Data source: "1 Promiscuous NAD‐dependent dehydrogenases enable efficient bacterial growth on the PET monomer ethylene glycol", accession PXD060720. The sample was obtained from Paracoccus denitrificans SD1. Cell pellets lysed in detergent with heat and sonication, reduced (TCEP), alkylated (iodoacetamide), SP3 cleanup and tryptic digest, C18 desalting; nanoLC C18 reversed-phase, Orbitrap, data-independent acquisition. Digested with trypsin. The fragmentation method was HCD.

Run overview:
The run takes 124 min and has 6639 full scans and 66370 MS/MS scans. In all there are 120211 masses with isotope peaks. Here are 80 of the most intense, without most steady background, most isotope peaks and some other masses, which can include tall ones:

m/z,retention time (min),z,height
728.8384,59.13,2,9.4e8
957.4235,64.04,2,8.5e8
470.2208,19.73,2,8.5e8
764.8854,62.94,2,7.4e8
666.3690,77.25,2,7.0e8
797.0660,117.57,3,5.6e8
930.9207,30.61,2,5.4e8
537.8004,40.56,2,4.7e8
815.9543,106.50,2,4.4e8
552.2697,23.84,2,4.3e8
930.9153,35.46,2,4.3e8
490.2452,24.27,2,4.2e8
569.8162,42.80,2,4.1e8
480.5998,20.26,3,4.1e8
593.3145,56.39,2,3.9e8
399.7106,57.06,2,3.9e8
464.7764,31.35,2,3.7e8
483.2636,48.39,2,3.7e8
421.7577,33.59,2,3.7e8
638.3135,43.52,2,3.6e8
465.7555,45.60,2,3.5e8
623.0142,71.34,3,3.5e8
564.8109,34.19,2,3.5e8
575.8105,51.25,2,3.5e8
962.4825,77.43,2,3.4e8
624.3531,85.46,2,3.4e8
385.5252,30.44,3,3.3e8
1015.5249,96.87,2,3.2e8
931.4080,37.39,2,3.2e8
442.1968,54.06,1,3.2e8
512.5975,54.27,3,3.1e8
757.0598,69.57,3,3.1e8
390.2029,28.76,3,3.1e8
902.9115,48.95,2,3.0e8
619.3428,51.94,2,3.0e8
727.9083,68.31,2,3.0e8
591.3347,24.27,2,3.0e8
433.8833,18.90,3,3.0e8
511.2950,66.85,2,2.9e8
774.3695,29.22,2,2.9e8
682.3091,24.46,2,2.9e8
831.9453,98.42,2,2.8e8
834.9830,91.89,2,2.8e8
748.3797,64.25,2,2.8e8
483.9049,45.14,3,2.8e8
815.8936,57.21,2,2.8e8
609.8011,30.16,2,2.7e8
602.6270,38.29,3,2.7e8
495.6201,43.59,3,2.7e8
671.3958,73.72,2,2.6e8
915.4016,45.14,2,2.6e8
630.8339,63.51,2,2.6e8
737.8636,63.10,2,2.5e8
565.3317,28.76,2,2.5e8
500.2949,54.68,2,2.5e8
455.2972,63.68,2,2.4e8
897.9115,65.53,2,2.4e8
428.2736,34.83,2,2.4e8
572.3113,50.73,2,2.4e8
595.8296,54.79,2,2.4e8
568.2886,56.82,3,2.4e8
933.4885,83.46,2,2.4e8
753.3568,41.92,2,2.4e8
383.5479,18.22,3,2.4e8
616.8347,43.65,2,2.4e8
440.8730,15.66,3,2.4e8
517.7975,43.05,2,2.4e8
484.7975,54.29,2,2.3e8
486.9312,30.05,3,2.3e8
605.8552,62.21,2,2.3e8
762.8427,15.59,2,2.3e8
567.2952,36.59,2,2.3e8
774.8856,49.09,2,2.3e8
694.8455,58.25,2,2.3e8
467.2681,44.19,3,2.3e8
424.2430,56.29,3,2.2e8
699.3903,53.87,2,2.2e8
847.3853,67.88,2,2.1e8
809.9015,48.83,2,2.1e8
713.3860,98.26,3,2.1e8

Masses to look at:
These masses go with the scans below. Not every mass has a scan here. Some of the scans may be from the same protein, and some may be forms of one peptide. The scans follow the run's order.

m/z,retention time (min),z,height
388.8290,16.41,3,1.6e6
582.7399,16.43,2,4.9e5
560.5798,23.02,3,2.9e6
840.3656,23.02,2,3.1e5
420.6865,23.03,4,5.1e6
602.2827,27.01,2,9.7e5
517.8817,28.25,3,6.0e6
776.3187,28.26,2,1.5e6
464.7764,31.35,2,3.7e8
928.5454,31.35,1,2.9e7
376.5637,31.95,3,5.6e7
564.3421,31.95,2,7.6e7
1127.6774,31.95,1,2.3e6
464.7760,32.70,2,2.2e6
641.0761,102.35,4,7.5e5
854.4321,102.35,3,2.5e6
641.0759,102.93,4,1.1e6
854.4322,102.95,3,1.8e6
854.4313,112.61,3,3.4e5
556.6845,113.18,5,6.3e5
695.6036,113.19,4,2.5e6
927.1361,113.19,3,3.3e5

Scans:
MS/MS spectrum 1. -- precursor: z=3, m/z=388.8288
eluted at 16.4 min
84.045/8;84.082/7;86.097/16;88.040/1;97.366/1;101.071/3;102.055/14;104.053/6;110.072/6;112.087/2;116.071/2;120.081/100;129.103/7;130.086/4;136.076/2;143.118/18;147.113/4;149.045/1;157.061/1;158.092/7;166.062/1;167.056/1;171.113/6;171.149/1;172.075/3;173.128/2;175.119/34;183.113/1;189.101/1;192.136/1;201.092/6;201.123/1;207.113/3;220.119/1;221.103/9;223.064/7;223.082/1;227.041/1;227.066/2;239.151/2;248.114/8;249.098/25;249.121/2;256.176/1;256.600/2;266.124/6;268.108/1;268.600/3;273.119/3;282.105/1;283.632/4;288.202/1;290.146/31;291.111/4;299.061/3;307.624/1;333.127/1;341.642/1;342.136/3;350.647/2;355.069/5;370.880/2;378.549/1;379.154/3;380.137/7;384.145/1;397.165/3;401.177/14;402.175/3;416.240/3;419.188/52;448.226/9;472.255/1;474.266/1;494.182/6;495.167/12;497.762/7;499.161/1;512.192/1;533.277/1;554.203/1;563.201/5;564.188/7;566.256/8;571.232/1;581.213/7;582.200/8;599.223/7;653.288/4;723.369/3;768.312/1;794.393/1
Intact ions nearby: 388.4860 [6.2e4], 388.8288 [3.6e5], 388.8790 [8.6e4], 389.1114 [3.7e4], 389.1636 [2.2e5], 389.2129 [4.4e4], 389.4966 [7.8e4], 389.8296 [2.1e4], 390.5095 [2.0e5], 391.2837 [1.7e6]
Match: QHMDSFEDR, 0.99
Source protein: 3-hydroxy-D-aspartate aldolase (bhcC, A1B8Z1)
What each peak is: Imm-F (120.081) | y3 (419.188) | y1 (175.119) | y2 (290.146) | b2-17 (249.098) | Imm-E (102.055) | y3-18 (401.177) | b4-17 (495.167) | Imm-E-18 (84.045) | b2-18 (248.114) | y4 (566.256) | b5-17 (582.200) | b5-18 (581.213) | b3-17 (380.137) | y1-17 (158.092) | b5 (599.223) | y3-18(2+) (201.092) | Imm-H (110.072) | b2 (266.124) | b4-18 (494.182) | Imm-M (104.053) | b5-18(2+) (291.111) | y5 (653.288) | y4(2+) (283.632) | y2-17 (273.119) | b3 (397.165) | a1 (101.071) | b3-18 (379.154) | b4(2+) (256.600) | Imm-R-17 (112.087) | y6 (768.312) | b4 (512.192) | a5 (571.232) | Imm-D (88.040)

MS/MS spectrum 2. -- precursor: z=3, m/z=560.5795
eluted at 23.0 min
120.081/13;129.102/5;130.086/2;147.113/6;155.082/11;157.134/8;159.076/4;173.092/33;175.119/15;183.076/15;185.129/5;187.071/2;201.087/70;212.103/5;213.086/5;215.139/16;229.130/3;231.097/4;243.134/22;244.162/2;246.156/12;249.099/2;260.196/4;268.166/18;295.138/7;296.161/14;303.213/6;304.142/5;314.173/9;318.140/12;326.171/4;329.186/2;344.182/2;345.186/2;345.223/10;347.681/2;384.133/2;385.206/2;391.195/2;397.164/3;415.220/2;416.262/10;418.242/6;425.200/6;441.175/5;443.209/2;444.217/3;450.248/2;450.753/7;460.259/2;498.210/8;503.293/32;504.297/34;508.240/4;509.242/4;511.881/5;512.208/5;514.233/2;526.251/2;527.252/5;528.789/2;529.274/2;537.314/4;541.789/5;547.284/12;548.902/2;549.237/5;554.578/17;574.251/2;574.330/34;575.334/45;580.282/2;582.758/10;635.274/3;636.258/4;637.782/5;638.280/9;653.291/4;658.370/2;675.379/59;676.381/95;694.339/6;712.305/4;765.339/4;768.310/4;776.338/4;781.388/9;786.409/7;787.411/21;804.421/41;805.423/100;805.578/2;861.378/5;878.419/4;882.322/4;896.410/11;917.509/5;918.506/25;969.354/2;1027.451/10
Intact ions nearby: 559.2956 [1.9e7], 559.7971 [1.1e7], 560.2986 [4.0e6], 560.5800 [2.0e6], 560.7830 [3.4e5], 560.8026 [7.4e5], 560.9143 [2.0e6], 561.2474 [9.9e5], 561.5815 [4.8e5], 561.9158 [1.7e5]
Match: QGAMQHMDSFEDRK, 0.99
Source protein: 3-hydroxy-D-aspartate aldolase (bhcC, A1B8Z1)
What each peak is: prec-18(3+) (554.578) | Imm-F (120.081) | y4 (547.284) | b6-18(2+) (318.140) | y7 (896.410) | y9(2+) (582.758) | y8 (1027.451) | y6 (781.388) | y10-17(2+) (638.280) | b5-18 (498.210) | y3 (418.242) | y2 (303.213) | y1 (147.113) | y10-18(2+) (637.782) | b8-18(2+) (441.175) | y1-18 (129.102) | b8-17 (882.322) | b6 (653.291) | y11(2+) (712.305) | y13(2+) (776.338) | b6-17 (636.258) | b6-18 (635.274) | a3 (229.130) | b9-17 (969.354) | y4-18 (529.274) | y6(2+) (391.195) | y8(2+) (514.233) | y1-17 (130.086) | y5(2+) (347.681) | y9-17(2+) (574.251)

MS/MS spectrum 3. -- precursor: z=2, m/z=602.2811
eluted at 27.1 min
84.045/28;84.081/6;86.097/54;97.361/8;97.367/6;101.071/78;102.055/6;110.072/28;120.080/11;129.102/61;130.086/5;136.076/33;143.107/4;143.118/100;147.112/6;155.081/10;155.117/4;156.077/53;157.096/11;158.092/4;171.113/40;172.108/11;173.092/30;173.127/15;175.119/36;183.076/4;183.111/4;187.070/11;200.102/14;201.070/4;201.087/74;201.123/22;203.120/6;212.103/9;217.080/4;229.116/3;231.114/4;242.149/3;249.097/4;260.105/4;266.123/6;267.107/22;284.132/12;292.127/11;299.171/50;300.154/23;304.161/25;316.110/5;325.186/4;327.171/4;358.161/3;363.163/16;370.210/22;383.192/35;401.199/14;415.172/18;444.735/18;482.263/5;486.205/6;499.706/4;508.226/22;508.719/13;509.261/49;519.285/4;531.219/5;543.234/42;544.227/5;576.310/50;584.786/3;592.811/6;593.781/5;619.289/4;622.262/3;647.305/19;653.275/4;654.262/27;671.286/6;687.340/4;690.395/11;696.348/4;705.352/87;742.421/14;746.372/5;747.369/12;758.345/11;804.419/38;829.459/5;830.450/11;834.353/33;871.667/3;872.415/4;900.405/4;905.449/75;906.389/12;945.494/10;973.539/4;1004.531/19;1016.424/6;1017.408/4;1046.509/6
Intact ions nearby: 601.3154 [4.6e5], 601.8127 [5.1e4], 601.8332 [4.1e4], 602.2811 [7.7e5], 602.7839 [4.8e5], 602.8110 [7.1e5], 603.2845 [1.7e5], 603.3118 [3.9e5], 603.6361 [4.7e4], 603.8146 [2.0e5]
Match: GIQAYQGAMQH, 0.99
Source protein: 3-hydroxy-D-aspartate aldolase (bhcC, A1B8Z1)
What each peak is: a2 (143.118) | Imm-Q (101.071) | Imm-L/I (86.097) | y1 (156.077) | b3 (299.171) | y5 (543.234) | b2 (171.113) | y7 (834.353) | Imm-Y (136.076) | Imm-Q-17 (84.045) | Imm-H (110.072) | y6-17 (654.262) | b4 (370.210) | y2-17 (267.107) | y3 (415.172) | int(QAY) (363.163) | y9-17(2+) (508.719) | y2 (284.132) | y9-17 (1016.424) | y4 (486.205) | y6 (671.286) | y2-18 (266.123) | prec-17(2+) (593.781) | int(GAM) (260.105)

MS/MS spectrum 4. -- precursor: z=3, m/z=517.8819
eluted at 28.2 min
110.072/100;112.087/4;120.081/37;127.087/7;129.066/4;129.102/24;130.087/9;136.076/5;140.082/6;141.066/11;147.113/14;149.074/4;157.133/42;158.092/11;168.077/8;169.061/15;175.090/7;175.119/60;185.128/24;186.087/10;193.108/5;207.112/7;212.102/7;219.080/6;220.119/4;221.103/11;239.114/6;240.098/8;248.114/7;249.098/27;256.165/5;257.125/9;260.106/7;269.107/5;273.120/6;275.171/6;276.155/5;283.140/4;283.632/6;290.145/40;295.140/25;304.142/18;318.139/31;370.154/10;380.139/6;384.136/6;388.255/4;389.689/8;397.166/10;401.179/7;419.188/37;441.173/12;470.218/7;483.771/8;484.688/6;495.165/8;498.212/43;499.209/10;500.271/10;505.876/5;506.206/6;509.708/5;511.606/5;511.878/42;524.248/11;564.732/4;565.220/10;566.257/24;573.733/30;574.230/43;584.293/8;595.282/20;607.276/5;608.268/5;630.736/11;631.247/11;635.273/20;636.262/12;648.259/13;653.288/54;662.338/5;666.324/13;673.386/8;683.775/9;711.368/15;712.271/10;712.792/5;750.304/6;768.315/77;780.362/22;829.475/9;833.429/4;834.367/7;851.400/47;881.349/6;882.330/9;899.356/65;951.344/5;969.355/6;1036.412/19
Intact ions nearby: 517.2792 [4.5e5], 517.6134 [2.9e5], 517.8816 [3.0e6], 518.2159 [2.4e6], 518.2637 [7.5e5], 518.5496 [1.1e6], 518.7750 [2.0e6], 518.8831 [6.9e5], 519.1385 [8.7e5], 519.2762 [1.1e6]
Against scan 2, this peptide measures about 128.09 Da lighter. Shared peaks include scan 2's b6. Shifted by that mass, divided by the ion's charge: scan 2's y2 to 175.119 (y1 here), y3 to 290.145 (y2 here), y4 to 419.188 (y3 here), y5(2+) to 283.632 (y4(2+) here), y7 to 768.315 (y6 here).
Match: QGAMQHMDSFEDR, 0.99
Source protein: 3-hydroxy-D-aspartate aldolase (bhcC, A1B8Z1)
What each peak is: Imm-H (110.072) | y6 (768.315) | b8 (899.356) | y1 (175.119) | b6 (653.288) | y9-17(2+) (574.230) | b5-18 (498.212) | prec-18(3+) (511.878) | y2 (290.145) | Imm-F (120.081) | y3 (419.188) | b6-18(2+) (318.139) | y9-18(2+) (573.733) | y4 (566.257) | b6-18 (635.273) | y8 (1036.412) | b2-17 (169.061) | y10(2+) (648.259) | b6-17 (636.262) | b8-18(2+) (441.173) | a2 (158.092) | b2 (186.087) | b4-18 (370.154) | int(MQH) (397.166) | b8-17 (882.330) | b3 (257.125) | y11(2+) (683.775) | b3-17 (240.098) | b2-18 (168.077) | y3-18 (401.179) | int(MQ) (260.106) | y4(2+) (283.632) | b9-17 (969.355) | int(HMD) (384.136) | y6-18 (750.304) | b9-18(2+) (484.688) | b3-18 (239.114) | y2-17 (273.120) | int(HM) (269.107) | y8-18(2+) (509.708) | int(GA) (129.066) | Imm-R-17 (112.087)

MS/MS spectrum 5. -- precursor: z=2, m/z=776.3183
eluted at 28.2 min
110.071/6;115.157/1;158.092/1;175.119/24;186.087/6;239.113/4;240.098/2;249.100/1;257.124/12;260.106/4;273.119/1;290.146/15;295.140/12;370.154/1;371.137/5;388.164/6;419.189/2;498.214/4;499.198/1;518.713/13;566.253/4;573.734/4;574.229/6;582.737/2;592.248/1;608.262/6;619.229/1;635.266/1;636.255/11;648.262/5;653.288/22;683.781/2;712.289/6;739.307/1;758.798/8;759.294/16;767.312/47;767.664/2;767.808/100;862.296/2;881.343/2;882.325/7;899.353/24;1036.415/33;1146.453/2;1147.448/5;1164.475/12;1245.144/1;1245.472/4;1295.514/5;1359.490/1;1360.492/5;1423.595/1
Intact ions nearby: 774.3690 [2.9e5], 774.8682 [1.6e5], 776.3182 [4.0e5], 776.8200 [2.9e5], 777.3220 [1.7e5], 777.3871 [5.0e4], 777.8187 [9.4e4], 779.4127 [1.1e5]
Same neutral mass as scan 4, in a different charge state and at about the same time. Recurring here: scan 4's b8, y1, y2, y3, y4, y8, y10(2+) and y11(2+).
Match: QGAMQHMDSFEDR, 0.99
Source protein: 3-hydroxy-D-aspartate aldolase (bhcC, A1B8Z1)
What each peak is: prec-17(2+) (767.808) | prec-18(2+) (767.312) | y8 (1036.415) | y1 (175.119) | b8 (899.353) | b6 (653.288) | y2 (290.146) | y8(2+) (518.713) | y9 (1164.475) | b3 (257.124) | b6-17 (636.255) | b8-17 (882.325) | y9-17(2+) (574.229) | y12(2+) (712.289) | b2 (186.087) | b4 (388.164) | Imm-H (110.071) | y9-17 (1147.448) | y10 (1295.514) | b4-17 (371.137) | b12-17 (1360.492) | y10(2+) (648.262) | b11-17 (1245.472) | y9-18(2+) (573.734) | y4 (566.253) | b3-18 (239.113) | b5-18 (498.214) | int(MQ) (260.106) | b3-17 (240.098) | y9(2+) (582.737) | y11(2+) (683.781) | b8-18 (881.343) | y9-18 (1146.453) | y3 (419.189) | b6-18 (635.266) | a2 (158.092) | y2-17 (273.119) | b5-17 (499.198) | b4-18 (370.154)

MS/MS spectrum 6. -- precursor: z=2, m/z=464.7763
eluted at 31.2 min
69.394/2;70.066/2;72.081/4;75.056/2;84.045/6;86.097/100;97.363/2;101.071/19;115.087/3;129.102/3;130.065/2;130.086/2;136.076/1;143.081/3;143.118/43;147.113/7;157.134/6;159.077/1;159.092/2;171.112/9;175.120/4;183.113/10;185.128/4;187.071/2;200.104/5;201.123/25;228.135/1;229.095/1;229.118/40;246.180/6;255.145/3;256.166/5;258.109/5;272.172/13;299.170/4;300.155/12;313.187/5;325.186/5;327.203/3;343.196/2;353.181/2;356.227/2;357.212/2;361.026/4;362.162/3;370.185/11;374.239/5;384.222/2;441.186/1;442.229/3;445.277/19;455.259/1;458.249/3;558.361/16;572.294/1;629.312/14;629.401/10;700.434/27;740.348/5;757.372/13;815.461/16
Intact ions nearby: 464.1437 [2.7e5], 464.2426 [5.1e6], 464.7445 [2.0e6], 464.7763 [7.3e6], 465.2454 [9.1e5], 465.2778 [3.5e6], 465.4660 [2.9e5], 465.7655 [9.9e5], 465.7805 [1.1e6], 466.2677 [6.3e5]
Match: LDAAIAQVK, 0.99
Source protein: 3-hydroxy-D-aspartate aldolase (bhcC, A1B8Z1)
What each peak is: Imm-L/I (86.097) | b2 (229.118) | y7 (700.434) | a2 (201.123) | Imm-Q (101.071) | y4 (445.277) | y8 (815.461) | y5 (558.361) | b3 (300.155) | y6 (629.401) | y1 (147.113) | y2 (246.180) | int(AI-28) (157.134) | Imm-Q-17 (84.045) | int(IAQ) (313.187) | y3 (374.239) | int(AQ) (200.104) | int(DAA) (258.109) | int(AAI) (256.166) | Imm-V (72.081) | int(AI) (185.128) | int(AA-28) (115.087) | y1-18 (129.102) | int(AA) (143.081) | int(AAIA) (327.203) | y3-18 (356.227) | b4-18 (353.181) | int(DA) (187.071) | y1-17 (130.086) | int(AIAQ) (384.222) | y3-17 (357.212) | int(QV) (228.135) | int(DA-28) (159.077)
Probably mixed in: GIQGNWPR (2+, m/z 464.24): b2 (171.112) | y1 (175.120) | y2 (272.172) | b3 (299.170) | y3 (458.249) | y4 (572.294) | y5 (629.312) | y6 (757.372)

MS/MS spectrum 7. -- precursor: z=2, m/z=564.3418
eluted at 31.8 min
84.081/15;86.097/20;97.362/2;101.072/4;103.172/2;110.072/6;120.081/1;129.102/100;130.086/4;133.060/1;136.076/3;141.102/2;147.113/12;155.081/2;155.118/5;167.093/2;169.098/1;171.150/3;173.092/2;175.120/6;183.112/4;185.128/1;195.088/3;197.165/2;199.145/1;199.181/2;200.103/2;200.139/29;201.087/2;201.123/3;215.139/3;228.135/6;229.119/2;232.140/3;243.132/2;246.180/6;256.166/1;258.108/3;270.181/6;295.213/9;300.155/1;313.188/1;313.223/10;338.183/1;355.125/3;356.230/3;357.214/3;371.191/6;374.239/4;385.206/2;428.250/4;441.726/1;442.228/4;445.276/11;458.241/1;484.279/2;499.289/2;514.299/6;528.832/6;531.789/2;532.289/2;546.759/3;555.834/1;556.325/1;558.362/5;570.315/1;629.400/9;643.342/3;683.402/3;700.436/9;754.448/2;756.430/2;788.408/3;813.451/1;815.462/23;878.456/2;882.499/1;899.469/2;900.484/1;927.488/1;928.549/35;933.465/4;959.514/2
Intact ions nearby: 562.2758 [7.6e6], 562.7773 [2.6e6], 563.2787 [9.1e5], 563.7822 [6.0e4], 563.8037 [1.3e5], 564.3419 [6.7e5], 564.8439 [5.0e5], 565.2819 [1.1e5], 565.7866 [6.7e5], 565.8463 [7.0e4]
Against scan 6, the neutral mass is about 199.13 Da heavier. The peaks in common include scan 6's y1, y2, y3, y4, y5, y6, y7 and y8. Moved by the same mass: scan 6's b2 to 428.250 (b4 here), b3 to 499.289 (b5 here).
Match: AKLDAAIAQVK, 0.99
Source protein: 3-hydroxy-D-aspartate aldolase (bhcC, A1B8Z1)
What each peak is: y1-18 (129.102) | y9 (928.549) | b2 (200.139) | y8 (815.462) | Imm-L/I (86.097) | Imm-K-17 (84.081) | y1 (147.113) | y4 (445.276) | b3 (313.223) | y7 (700.436) | y6 (629.400) | b3-18 (295.213) | y10(2+) (528.832) | int(QV) (228.135) | int(LDAA) (371.191) | y2 (246.180) | y5 (558.362) | b2-17 (183.112) | Imm-Q (101.072) | y1-17 (130.086) | b4 (428.250) | y3 (374.239) | b7 (683.402) | y3-17 (357.214) | int(DAA) (258.108) | int(LD-28) (201.123) | y3-18 (356.230) | int(LD) (229.119) | int(AQ) (200.103) | b5 (499.289) | b8 (754.448) | int(IAQ) (313.188) | int(LDA) (300.155) | prec-17(2+) (555.834) | b9 (882.499) | int(AI) (185.128) | int(AAI) (256.166)
Probably mixed in: EANGLEPEIR (2+, m/z 564.29): y1 (175.120) | b2 (201.087) | y4 (514.299) | y5 (643.342) | y6 (756.430) | y7 (813.451) | y8 (927.488)

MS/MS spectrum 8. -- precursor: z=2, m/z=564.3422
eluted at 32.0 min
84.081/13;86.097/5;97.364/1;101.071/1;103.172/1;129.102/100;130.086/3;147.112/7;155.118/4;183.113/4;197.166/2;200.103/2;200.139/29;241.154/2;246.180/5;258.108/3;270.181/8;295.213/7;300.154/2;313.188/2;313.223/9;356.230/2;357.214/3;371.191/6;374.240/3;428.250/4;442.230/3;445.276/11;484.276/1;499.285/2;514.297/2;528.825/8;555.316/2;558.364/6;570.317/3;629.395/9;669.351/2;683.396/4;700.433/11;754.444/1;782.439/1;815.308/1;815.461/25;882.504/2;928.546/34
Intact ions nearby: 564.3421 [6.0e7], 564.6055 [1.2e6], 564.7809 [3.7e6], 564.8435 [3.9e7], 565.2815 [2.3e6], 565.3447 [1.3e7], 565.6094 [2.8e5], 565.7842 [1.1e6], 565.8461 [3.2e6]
Same precursor as scan 7 and at about the same time. Shared peaks include that scan's y3, y4, y5, y6, y7, y8, y9 and y10(2+).
Match: AKLDAAIAQVK, 0.99
Source protein: 3-hydroxy-D-aspartate aldolase (bhcC, A1B8Z1)
What each peak is: y1-18 (129.102) | y9 (928.546) | b2 (200.139) | y8 (815.461) | Imm-K-17 (84.081) | y7 (700.433) | y4 (445.276) | y6 (629.395) | b3 (313.223) | y10(2+) (528.825) | y1 (147.112) | b3-18 (295.213) | int(LDAA) (371.191) | y5 (558.364) | Imm-L/I (86.097) | y2 (246.180) | b4 (428.250) | b2-17 (183.113) | int(DAA) (258.108) | y3-17 (357.214) | y1-17 (130.086) | y3 (374.240) | b6 (570.317) | int(AQ) (200.103) | y3-18 (356.230) | b5 (499.285) | b9 (882.504) | int(LDA) (300.154) | int(IAQ) (313.188) | b8 (754.444) | Imm-Q (101.071)

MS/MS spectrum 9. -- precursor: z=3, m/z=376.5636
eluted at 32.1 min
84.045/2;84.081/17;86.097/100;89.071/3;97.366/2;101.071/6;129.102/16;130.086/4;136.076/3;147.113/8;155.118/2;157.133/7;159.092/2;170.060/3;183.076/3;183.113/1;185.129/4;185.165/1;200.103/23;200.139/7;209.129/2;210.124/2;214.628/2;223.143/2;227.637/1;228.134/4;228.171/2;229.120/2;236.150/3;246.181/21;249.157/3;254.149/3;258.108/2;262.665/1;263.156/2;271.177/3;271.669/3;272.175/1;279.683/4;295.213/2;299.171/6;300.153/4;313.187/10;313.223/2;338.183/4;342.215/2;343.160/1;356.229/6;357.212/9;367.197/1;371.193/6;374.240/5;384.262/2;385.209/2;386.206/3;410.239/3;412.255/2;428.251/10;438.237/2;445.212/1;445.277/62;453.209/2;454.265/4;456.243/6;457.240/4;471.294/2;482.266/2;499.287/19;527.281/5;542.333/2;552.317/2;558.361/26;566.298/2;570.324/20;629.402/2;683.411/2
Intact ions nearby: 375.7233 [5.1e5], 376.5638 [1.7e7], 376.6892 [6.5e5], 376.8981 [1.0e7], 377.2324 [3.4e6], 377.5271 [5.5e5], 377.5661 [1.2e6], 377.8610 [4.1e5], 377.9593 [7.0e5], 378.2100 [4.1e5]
The same neutral mass as scan 7, at another charge and at about the same time. Shared peaks include that scan's b5, b7, y1, y2, y3, y4, y5 and y6.
Match: AKLDAAIAQVK, 0.99
Source protein: 3-hydroxy-D-aspartate aldolase (bhcC, A1B8Z1)
What each peak is: Imm-L/I (86.097) | y4 (445.277) | y5 (558.361) | int(AQ) (200.103) | y2 (246.181) | b6 (570.324) | b5 (499.287) | Imm-K-17 (84.081) | y1-18 (129.102) | int(IAQ) (313.187) | b4 (428.251) | y3-17 (357.212) | y1 (147.113) | b2 (200.139) | int(AI-28) (157.133) | int(AQV) (299.171) | y3-18 (356.229) | Imm-Q (101.071) | int(LDAA) (371.193) | y3 (374.240) | int(LDA) (300.153) | int(AI) (185.129) | y5(2+) (279.683) | int(QV) (228.134) | y1-17 (130.086) | b4-18 (410.239) | y6 (629.402) | a6 (542.333) | b6-18 (552.317) | int(DAA) (258.108) | a5 (471.294) | int(IAQV) (412.255) | y4(2+) (223.143) | b4(2+) (214.628) | int(LD) (229.120) | b7 (683.411) | Imm-Q-17 (84.045) | b3 (313.223) | b3-18 (295.213) | y2-18 (228.171) | b2-17 (183.113)

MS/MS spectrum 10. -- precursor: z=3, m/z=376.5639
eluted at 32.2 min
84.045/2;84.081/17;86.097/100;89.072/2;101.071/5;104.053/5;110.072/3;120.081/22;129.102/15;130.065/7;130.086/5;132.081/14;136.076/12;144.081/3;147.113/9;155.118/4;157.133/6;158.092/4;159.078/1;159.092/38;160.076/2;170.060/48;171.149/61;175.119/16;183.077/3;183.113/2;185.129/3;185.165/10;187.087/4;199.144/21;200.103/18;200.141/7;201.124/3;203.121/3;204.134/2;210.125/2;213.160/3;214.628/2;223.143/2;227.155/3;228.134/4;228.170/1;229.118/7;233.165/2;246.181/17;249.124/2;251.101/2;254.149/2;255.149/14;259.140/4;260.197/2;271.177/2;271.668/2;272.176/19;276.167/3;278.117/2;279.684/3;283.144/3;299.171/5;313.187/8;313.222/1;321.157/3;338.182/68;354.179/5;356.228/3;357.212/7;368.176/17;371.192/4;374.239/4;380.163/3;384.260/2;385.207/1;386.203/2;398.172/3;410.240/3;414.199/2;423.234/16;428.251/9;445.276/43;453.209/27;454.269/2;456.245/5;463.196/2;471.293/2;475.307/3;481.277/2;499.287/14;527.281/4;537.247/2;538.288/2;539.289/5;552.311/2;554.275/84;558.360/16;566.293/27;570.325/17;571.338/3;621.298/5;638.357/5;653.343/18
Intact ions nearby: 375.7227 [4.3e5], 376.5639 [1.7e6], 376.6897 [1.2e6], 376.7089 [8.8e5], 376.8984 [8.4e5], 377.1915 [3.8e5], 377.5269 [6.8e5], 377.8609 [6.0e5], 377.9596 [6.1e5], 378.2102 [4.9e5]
Same neutral mass as scan 8, in a different charge state and at about the same time. Recurring here: that scan's b4, b5, b6, y1, y2, y3, y4 and y5.
Match: AKLDAAIAQVK, 0.99
Source protein: 3-hydroxy-D-aspartate aldolase (bhcC, A1B8Z1)
What each peak is: Imm-L/I (86.097) | y4 (445.276) | b6 (570.325) | Imm-K-17 (84.081) | y2 (246.181) | y5 (558.360) | y1-18 (129.102) | b5 (499.287) | b4 (428.251) | y1 (147.113) | int(IAQ) (313.187) | b2 (200.141) | y3-17 (357.212) | int(AQV) (299.171) | Imm-Q (101.071) | y1-17 (130.086) | int(LDAA) (371.192) | y3 (374.239) | y3-18 (356.228) | y5(2+) (279.684) | b4-18 (410.240) | Imm-Q-17 (84.045) | y4(2+) (223.143) | a5 (471.293) | b6-18 (552.311) | b2-17 (183.113) | b5-18 (481.277) | b4(2+) (214.628) | b3 (313.222) | y2-18 (228.170)

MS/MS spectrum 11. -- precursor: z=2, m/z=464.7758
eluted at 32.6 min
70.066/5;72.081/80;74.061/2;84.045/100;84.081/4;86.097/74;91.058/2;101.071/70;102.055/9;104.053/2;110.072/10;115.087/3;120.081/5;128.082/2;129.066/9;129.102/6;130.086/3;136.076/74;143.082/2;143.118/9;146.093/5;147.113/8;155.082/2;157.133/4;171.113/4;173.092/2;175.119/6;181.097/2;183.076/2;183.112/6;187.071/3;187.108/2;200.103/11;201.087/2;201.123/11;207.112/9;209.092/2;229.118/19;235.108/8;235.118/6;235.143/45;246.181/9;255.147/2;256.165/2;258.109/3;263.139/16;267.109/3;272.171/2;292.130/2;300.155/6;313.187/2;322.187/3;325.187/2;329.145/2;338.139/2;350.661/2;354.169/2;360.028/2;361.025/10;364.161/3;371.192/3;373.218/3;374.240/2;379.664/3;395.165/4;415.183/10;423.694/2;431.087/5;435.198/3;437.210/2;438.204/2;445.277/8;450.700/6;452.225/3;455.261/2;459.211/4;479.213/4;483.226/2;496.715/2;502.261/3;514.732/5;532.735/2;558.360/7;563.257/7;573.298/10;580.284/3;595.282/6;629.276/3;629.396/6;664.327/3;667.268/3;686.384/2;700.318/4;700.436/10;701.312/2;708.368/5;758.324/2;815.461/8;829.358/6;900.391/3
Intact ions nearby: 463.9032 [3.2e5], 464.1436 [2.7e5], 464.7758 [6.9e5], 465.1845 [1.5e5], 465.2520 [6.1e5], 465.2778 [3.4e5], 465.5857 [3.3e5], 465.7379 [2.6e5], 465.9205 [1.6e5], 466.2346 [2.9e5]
The same precursor as scan 6. Shared peaks include scan 6's y1, y2, y3, y4, y5, y6, y7 and y8.
Match: LDAAIAQVK, 0.99
Source protein: 3-hydroxy-D-aspartate aldolase (bhcC, A1B8Z1)
What each peak is: Imm-Q-17 (84.045) | Imm-V (72.081) | Imm-L/I (86.097) | Imm-Q (101.071) | b2 (229.118) | a2 (201.123) | y7 (700.436) | y2 (246.181) | y4 (445.277) | y1 (147.113) | y8 (815.461) | y5 (558.360) | y1-18 (129.102) | y6 (629.396) | b3 (300.155) | Imm-K-17 (84.081) | int(DAA) (258.109) | y1-17 (130.086) | b4 (371.192) | int(IAQ) (313.187) | y3 (374.240) | int(AAI) (256.165)

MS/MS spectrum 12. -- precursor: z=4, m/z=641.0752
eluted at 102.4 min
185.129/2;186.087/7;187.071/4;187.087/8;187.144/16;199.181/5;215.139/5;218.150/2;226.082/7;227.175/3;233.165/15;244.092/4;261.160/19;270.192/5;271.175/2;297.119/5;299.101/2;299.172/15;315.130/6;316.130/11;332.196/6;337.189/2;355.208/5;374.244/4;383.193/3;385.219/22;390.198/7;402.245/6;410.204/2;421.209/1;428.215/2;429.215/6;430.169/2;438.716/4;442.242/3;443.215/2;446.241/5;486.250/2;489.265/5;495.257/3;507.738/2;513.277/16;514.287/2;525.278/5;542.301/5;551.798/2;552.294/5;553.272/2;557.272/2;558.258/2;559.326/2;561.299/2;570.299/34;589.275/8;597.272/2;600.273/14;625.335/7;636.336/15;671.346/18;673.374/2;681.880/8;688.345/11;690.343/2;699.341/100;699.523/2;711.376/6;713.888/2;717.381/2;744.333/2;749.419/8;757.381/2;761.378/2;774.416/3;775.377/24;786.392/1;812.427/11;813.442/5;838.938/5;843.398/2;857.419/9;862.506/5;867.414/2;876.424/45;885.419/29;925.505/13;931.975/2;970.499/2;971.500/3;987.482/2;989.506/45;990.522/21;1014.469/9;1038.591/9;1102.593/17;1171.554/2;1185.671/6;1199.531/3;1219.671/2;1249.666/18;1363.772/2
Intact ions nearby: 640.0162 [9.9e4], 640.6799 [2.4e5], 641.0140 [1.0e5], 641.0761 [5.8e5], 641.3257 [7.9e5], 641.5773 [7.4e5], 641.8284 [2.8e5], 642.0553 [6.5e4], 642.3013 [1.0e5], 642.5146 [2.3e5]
Match: RIDQGEWENALFILTSVM[Oxidation]SHAK, 0.99
Source protein: 3-hydroxy-D-aspartate aldolase (bhcC, A1B8Z1) (or a close relative)
What each peak is: b6 (699.341) | y9 (989.506) | y8 (876.424) | b5 (570.299) | b7 (885.419) | y7 (775.377) | b3 (385.219) | int(LF) (261.160) | a6 (671.346) | y11 (1249.666) | y10 (1102.593) | b4 (513.277) | int(LT-28) (187.144) | int(LF-28) (233.165) | int(NAL) (299.172) | b10(2+) (600.273) | y9-64 (925.505) | int(EW) (316.130) | y8-64 (812.427) | y6 (688.345) | b8 (1014.469) | y10-64 (1038.591) | y5 (589.275) | y12(2+) (681.880) | y11(2+) (625.335) | int(QG) (186.087) | int(QGE) (315.130) | y7-64 (711.376) | int(ALF) (332.196) | b5-18 (552.294) | int(LT) (215.139) | int(NALF) (446.241) | int(IL-28) (199.181) | y3 (355.208) | int(QGE-18) (297.119) | a5 (542.301) | y15(2+) (838.938) | y5-64 (525.278) | b2 (270.192) | int(DQ) (244.092) | y8(2+) (438.716) | int(GE) (187.071) | int(LFI) (374.244) | b10 (1199.531) | y4 (442.242) | y9-18 (971.500) | int(IL) (227.175) | y9(2+) (495.257) | y14(2+) (774.416) | b7(2+) (443.215) | y17-18(2+) (987.482) | int(AL) (185.129) | y10(2+) (551.798) | b5-17 (553.272) | b7-18 (867.414) | int(ENAL) (428.215) | int(WEN) (430.169) | b8(2+) (507.738) | a10 (1171.554) | y16(2+) (931.975) | y9-18(2+) (486.250) | y2 (218.150)

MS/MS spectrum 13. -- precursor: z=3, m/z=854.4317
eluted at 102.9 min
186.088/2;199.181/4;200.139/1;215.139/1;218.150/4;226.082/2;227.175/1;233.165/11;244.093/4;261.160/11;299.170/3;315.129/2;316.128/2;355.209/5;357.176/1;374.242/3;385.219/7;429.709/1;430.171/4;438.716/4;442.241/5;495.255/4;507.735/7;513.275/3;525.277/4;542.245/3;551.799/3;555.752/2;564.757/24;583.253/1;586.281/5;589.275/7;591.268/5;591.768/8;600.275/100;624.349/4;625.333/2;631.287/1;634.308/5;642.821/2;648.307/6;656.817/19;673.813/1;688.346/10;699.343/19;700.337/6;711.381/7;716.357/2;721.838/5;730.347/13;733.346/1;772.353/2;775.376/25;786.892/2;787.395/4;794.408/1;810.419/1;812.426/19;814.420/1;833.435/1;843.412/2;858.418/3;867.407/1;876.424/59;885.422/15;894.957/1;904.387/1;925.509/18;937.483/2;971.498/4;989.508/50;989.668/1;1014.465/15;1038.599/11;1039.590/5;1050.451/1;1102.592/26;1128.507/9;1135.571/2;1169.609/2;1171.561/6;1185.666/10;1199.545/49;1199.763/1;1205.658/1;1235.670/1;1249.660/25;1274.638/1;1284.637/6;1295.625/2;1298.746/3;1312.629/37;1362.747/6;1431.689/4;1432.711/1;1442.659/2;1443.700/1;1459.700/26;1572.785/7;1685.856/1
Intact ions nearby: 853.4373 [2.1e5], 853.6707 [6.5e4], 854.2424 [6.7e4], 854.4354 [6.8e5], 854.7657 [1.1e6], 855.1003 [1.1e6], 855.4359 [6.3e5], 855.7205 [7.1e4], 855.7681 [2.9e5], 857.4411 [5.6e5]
Same neutral mass as scan 12, at another charge and at about the same time. The peaks in common include scan 12's y8, y8(2+), y9, y9(2+), y10, y10(2+), y11 and y11(2+).
Match: RIDQGEWENALFILTSVM[Oxidation]SHAK, 0.99
Source protein: 3-hydroxy-D-aspartate aldolase (bhcC, A1B8Z1) (or a close relative)
What each peak is: b10(2+) (600.275) | y8 (876.424) | y9 (989.508) | b10 (1199.545) | b11 (1312.629) | y10 (1102.592) | b12 (1459.700) | y11 (1249.660) | y7 (775.376) | b9(2+) (564.757) | b6 (699.343) | y8-64 (812.426) | b11(2+) (656.817) | y9-64 (925.509) | b8 (1014.465) | b7 (885.422) | b12(2+) (730.347) | int(LF) (261.160) | int(LF-28) (233.165) | y10-64 (1038.599) | y6 (688.346) | y11-64 (1185.666) | b9 (1128.507) | b10-17(2+) (591.768) | b8(2+) (507.735) | y5 (589.275) | b13 (1572.785) | b3 (385.219) | y7-64 (711.381) | y12 (1362.747) | a11 (1284.637) | b11-17(2+) (648.307) | b10-18(2+) (591.268) | y4 (442.241) | b12-17(2+) (721.838) | y3 (355.209) | y9(2+) (495.255) | y9-18 (971.498) | int(IL-28) (199.181) | int(DQ) (244.093) | y6-64 (624.349) | y2 (218.150) | y8(2+) (438.716) | y5-64 (525.277) | int(WEN) (430.171) | y8-18 (858.418) | y10(2+) (551.799) | y12-64 (1298.746) | int(NAL) (299.170) | b4 (513.275) | int(LFI) (374.242) | b12-17 (1442.659) | y11(2+) (625.333) | int(QG) (186.088) | b16(2+) (937.483) | int(EW) (316.128) | b13(2+) (786.892) | b9-18(2+) (555.752) | int(QGE) (315.129) | int(LT) (215.139) | y8-18(2+) (429.709) | b14 (1685.856) | y2-18 (200.139) | int(IDQ) (357.176) | b7-18 (867.407) | int(IL) (227.175)

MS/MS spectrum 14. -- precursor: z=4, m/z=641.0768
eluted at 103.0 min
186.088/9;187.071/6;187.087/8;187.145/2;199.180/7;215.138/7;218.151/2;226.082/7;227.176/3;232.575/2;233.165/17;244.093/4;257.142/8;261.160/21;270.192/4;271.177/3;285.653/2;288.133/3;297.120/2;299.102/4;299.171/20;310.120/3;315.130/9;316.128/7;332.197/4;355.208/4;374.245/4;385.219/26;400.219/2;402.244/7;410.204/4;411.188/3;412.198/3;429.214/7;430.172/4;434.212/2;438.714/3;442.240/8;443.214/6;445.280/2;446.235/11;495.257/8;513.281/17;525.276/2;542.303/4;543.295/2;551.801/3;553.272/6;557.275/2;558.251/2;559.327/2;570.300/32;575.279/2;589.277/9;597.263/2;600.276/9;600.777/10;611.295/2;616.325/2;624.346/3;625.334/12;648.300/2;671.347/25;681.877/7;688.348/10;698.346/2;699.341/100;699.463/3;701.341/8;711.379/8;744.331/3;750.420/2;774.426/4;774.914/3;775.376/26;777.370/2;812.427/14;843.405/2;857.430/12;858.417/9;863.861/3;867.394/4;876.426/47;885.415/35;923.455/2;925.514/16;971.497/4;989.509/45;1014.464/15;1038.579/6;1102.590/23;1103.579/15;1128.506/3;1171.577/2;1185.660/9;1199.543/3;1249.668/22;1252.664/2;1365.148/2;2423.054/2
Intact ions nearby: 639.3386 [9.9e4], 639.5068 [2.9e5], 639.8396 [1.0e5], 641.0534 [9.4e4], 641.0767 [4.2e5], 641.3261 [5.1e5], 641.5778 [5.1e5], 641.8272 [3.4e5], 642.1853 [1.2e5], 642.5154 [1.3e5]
Same neutral mass as scan 13, at another charge and at about the same time. Recurring here: that scan's y8, y8(2+), y9, y9(2+), y10, y10(2+), y11 and y11(2+).
Match: RIDQGEWENALFILTSVM[Oxidation]SHAK, 0.99
Source protein: 3-hydroxy-D-aspartate aldolase (bhcC, A1B8Z1) (or a close relative)
What each peak is: b6 (699.341) | y8 (876.426) | y9 (989.509) | b7 (885.415) | b5 (570.300) | y7 (775.376) | b3 (385.219) | a6 (671.347) | y10 (1102.590) | y11 (1249.668) | int(LF) (261.160) | int(NAL) (299.171) | int(LF-28) (233.165) | b4 (513.281) | y9-64 (925.514) | b8 (1014.464) | y8-64 (812.427) | a7 (857.430) | y11(2+) (625.334) | y6 (688.348) | b10(2+) iso1 (600.777) | y5 (589.277) | b10(2+) (600.276) | int(QGE) (315.130) | y11-64 (1185.660) | int(QG) (186.088) | y8-18 (858.417) | b4(2+) (257.142) | y9(2+) (495.257) | y4 (442.240) | y7-64 (711.379) | int(EW) (316.128) | int(IL-28) (199.180) | y12(2+) (681.877) | int(LT) (215.138) | b7(2+) (443.214) | b5-17 (553.272) | int(GE) (187.071) | int(ALF) (332.197) | int(DQ) (244.093) | int(LFI) (374.245) | y9-18 (971.497) | y3 (355.208) | a5 (542.303) | int(WEN) (430.172) | b2 (270.192) | y8(2+) (438.714) | b10 (1199.543) | b9 (1128.506) | y10(2+) (551.801) | y6-64 (624.346) | int(IL) (227.176) | int(EW-28) (288.133) | y5-64 (525.276) | int(QGE-18) (297.120) | y16-17(2+) (923.455) | b5(2+) (285.653) | y2 (218.151) | b7-18(2+) (434.212) | int(LT-28) (187.145) | y11-18(2+) (616.325) | int(ALFI) (445.280) | b11-17(2+) (648.300)

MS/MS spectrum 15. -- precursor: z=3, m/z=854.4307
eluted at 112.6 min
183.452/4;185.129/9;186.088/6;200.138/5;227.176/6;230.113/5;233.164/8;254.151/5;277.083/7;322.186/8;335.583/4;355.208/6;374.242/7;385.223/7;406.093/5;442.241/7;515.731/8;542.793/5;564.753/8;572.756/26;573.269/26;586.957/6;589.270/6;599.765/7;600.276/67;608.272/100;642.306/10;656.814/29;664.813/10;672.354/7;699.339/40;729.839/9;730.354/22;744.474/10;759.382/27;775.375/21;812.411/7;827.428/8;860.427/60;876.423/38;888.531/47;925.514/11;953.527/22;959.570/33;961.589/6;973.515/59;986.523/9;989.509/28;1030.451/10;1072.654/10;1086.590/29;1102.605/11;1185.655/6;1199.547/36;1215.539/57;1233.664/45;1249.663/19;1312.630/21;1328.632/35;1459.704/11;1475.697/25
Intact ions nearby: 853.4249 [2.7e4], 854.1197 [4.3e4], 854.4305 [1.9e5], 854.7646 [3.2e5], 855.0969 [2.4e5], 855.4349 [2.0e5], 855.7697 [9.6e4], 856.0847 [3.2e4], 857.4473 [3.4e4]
Same neutral mass as scan 12, in a different charge state, but 10 min later. A modification may sit on another residue here, which would move the fragments between the two sites. The peaks in common include that scan's b3, b6, y3 and y4.
Match: RIDQGEW[Oxidation]ENALFILTSVMSHAK, 0.95
Source protein: 3-hydroxy-D-aspartate aldolase (bhcC, A1B8Z1) (or a close relative)
What each peak is: b10(2+) (608.272) | y8 (860.427) | y9 (973.515) | b10 (1215.539) | y11 (1233.664) | b6 (699.339) | b11 (1328.632) | y10 (1086.590) | y7 (759.382) | b9(2+) (572.756) | b12 (1475.697) | b11(2+) (664.813) | b8 (1030.451) | b12-17(2+) (729.839) | int(AL) (185.129) | b8(2+) (515.731) | y6 (672.354) | y4 (442.241) | int(LFI) (374.242) | b10-17(2+) (599.765) | b3 (385.223) | y3 (355.208) | int(IL) (227.176) | int(QG) (186.088) | y2-18 (200.138)

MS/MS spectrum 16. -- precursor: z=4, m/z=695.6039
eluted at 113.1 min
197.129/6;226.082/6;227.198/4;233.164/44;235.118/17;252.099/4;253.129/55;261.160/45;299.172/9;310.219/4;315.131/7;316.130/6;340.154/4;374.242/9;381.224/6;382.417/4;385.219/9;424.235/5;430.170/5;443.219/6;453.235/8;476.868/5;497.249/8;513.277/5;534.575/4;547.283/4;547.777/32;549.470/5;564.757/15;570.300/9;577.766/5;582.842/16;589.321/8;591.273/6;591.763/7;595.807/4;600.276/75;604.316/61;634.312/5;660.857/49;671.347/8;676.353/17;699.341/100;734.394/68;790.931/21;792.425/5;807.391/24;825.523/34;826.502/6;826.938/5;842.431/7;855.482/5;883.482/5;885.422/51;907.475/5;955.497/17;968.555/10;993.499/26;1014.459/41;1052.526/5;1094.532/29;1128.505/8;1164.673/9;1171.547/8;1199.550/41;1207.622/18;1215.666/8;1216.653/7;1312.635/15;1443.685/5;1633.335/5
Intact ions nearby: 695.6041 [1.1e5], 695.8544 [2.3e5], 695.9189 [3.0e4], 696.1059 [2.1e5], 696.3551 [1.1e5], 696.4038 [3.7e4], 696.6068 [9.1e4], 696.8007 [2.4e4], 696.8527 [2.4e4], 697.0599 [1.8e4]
Relative to scan 14, the neutral mass is about 218.11 Da heavier. Recurring here: scan 14's b5, b6, b7, b7(2+), b8, b9, b10 and b10(2+). Shifted by that mass, divided by the ion's charge: scan 14's y5 to 807.391 (y7 here), y7 to 993.499 (y9 here), y8 to 1094.532 (y10 here), y8(2+) to 547.777 (y10(2+) here), y9 to 1207.622 (y11 here).
Match: RIDQGEWENALFILTSVMSHAKPH, 0.99
Source protein: 3-hydroxy-D-aspartate aldolase (bhcC, A1B8Z1) (or a close relative)
What each peak is: b6 (699.341) | b10(2+) (600.276) | y13(2+) (734.394) | y11(2+) (604.316) | y2 (253.129) | b7 (885.422) | y12(2+) (660.857) | int(LF) (261.160) | int(LF-28) (233.164) | b10 (1199.550) | b8 (1014.459) | y10(2+) (547.777) | y10 (1094.532) | y9 (993.499) | y7 (807.391) | y14(2+) (790.931) | y11 (1207.622) | y2-18 (235.118) | y6 (676.353) | b9(2+) (564.757) | b11 (1312.635) | b3 (385.219) | int(NAL) (299.172) | int(LFI) (374.242) | b5 (570.300) | b9 (1128.505) | a10 (1171.547) | y5 (589.321) | y9(2+) (497.249) | a6 (671.347) | b10-17(2+) (591.763) | int(QGE) (315.131) | b10-18(2+) (591.273) | int(EW) (316.130) | b7(2+) (443.219) | y3 (381.224) | b4 (513.277) | y16(2+) (883.482) | int(WEN) (430.170) | b18(2+) (1052.526) | y11-17(2+) (595.807)

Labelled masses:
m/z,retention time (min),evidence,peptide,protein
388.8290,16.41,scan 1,QHMDSFEDR,bhcC
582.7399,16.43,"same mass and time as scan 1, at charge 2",QHMDSFEDR,bhcC
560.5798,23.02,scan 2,QGAMQHMDSFEDRK,bhcC
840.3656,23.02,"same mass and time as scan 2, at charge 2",QGAMQHMDSFEDRK,bhcC
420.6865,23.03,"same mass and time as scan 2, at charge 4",QGAMQHMDSFEDRK,bhcC
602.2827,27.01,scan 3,GIQAYQGAMQH,bhcC
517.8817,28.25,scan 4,QGAMQHMDSFEDR,bhcC
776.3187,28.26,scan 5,QGAMQHMDSFEDR,bhcC
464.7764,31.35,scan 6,LDAAIAQVK,bhcC
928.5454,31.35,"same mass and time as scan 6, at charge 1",LDAAIAQVK,bhcC
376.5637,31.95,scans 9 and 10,AKLDAAIAQVK,bhcC
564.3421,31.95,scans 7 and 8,AKLDAAIAQVK,bhcC
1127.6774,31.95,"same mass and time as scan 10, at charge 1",AKLDAAIAQVK,bhcC
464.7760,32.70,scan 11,LDAAIAQVK,bhcC
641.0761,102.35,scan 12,RIDQGEWENALFILTSVM[Oxidation]SHAK,bhcC (or a close relative)
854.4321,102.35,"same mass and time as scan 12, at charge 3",RIDQGEWENALFILTSVM[Oxidation]SHAK,bhcC (or a close relative)
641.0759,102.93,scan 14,RIDQGEWENALFILTSVM[Oxidation]SHAK,bhcC (or a close relative)
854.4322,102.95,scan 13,RIDQGEWENALFILTSVM[Oxidation]SHAK,bhcC (or a close relative)
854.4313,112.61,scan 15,RIDQGEW[Oxidation]ENALFILTSVMSHAK,bhcC (or a close relative)
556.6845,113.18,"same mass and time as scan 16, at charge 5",RIDQGEWENALFILTSVMSHAKPH,bhcC (or a close relative)
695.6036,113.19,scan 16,RIDQGEWENALFILTSVMSHAKPH,bhcC (or a close relative)
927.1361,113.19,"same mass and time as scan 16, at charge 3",RIDQGEWENALFILTSVMSHAKPH,bhcC (or a close relative)

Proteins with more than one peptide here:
- Scans 1, 2, 3, 4, 5, 6, 7, 8, 9, 10, 11, 12, 13, 14, 15 and 16: 8 peptides of 3-hydroxy-D-aspartate aldolase (bhcC, A1B8Z1). These scans cover residues 188-217 and 275-298 of its 387 residues. 2 of the peptides could also come from a close relative.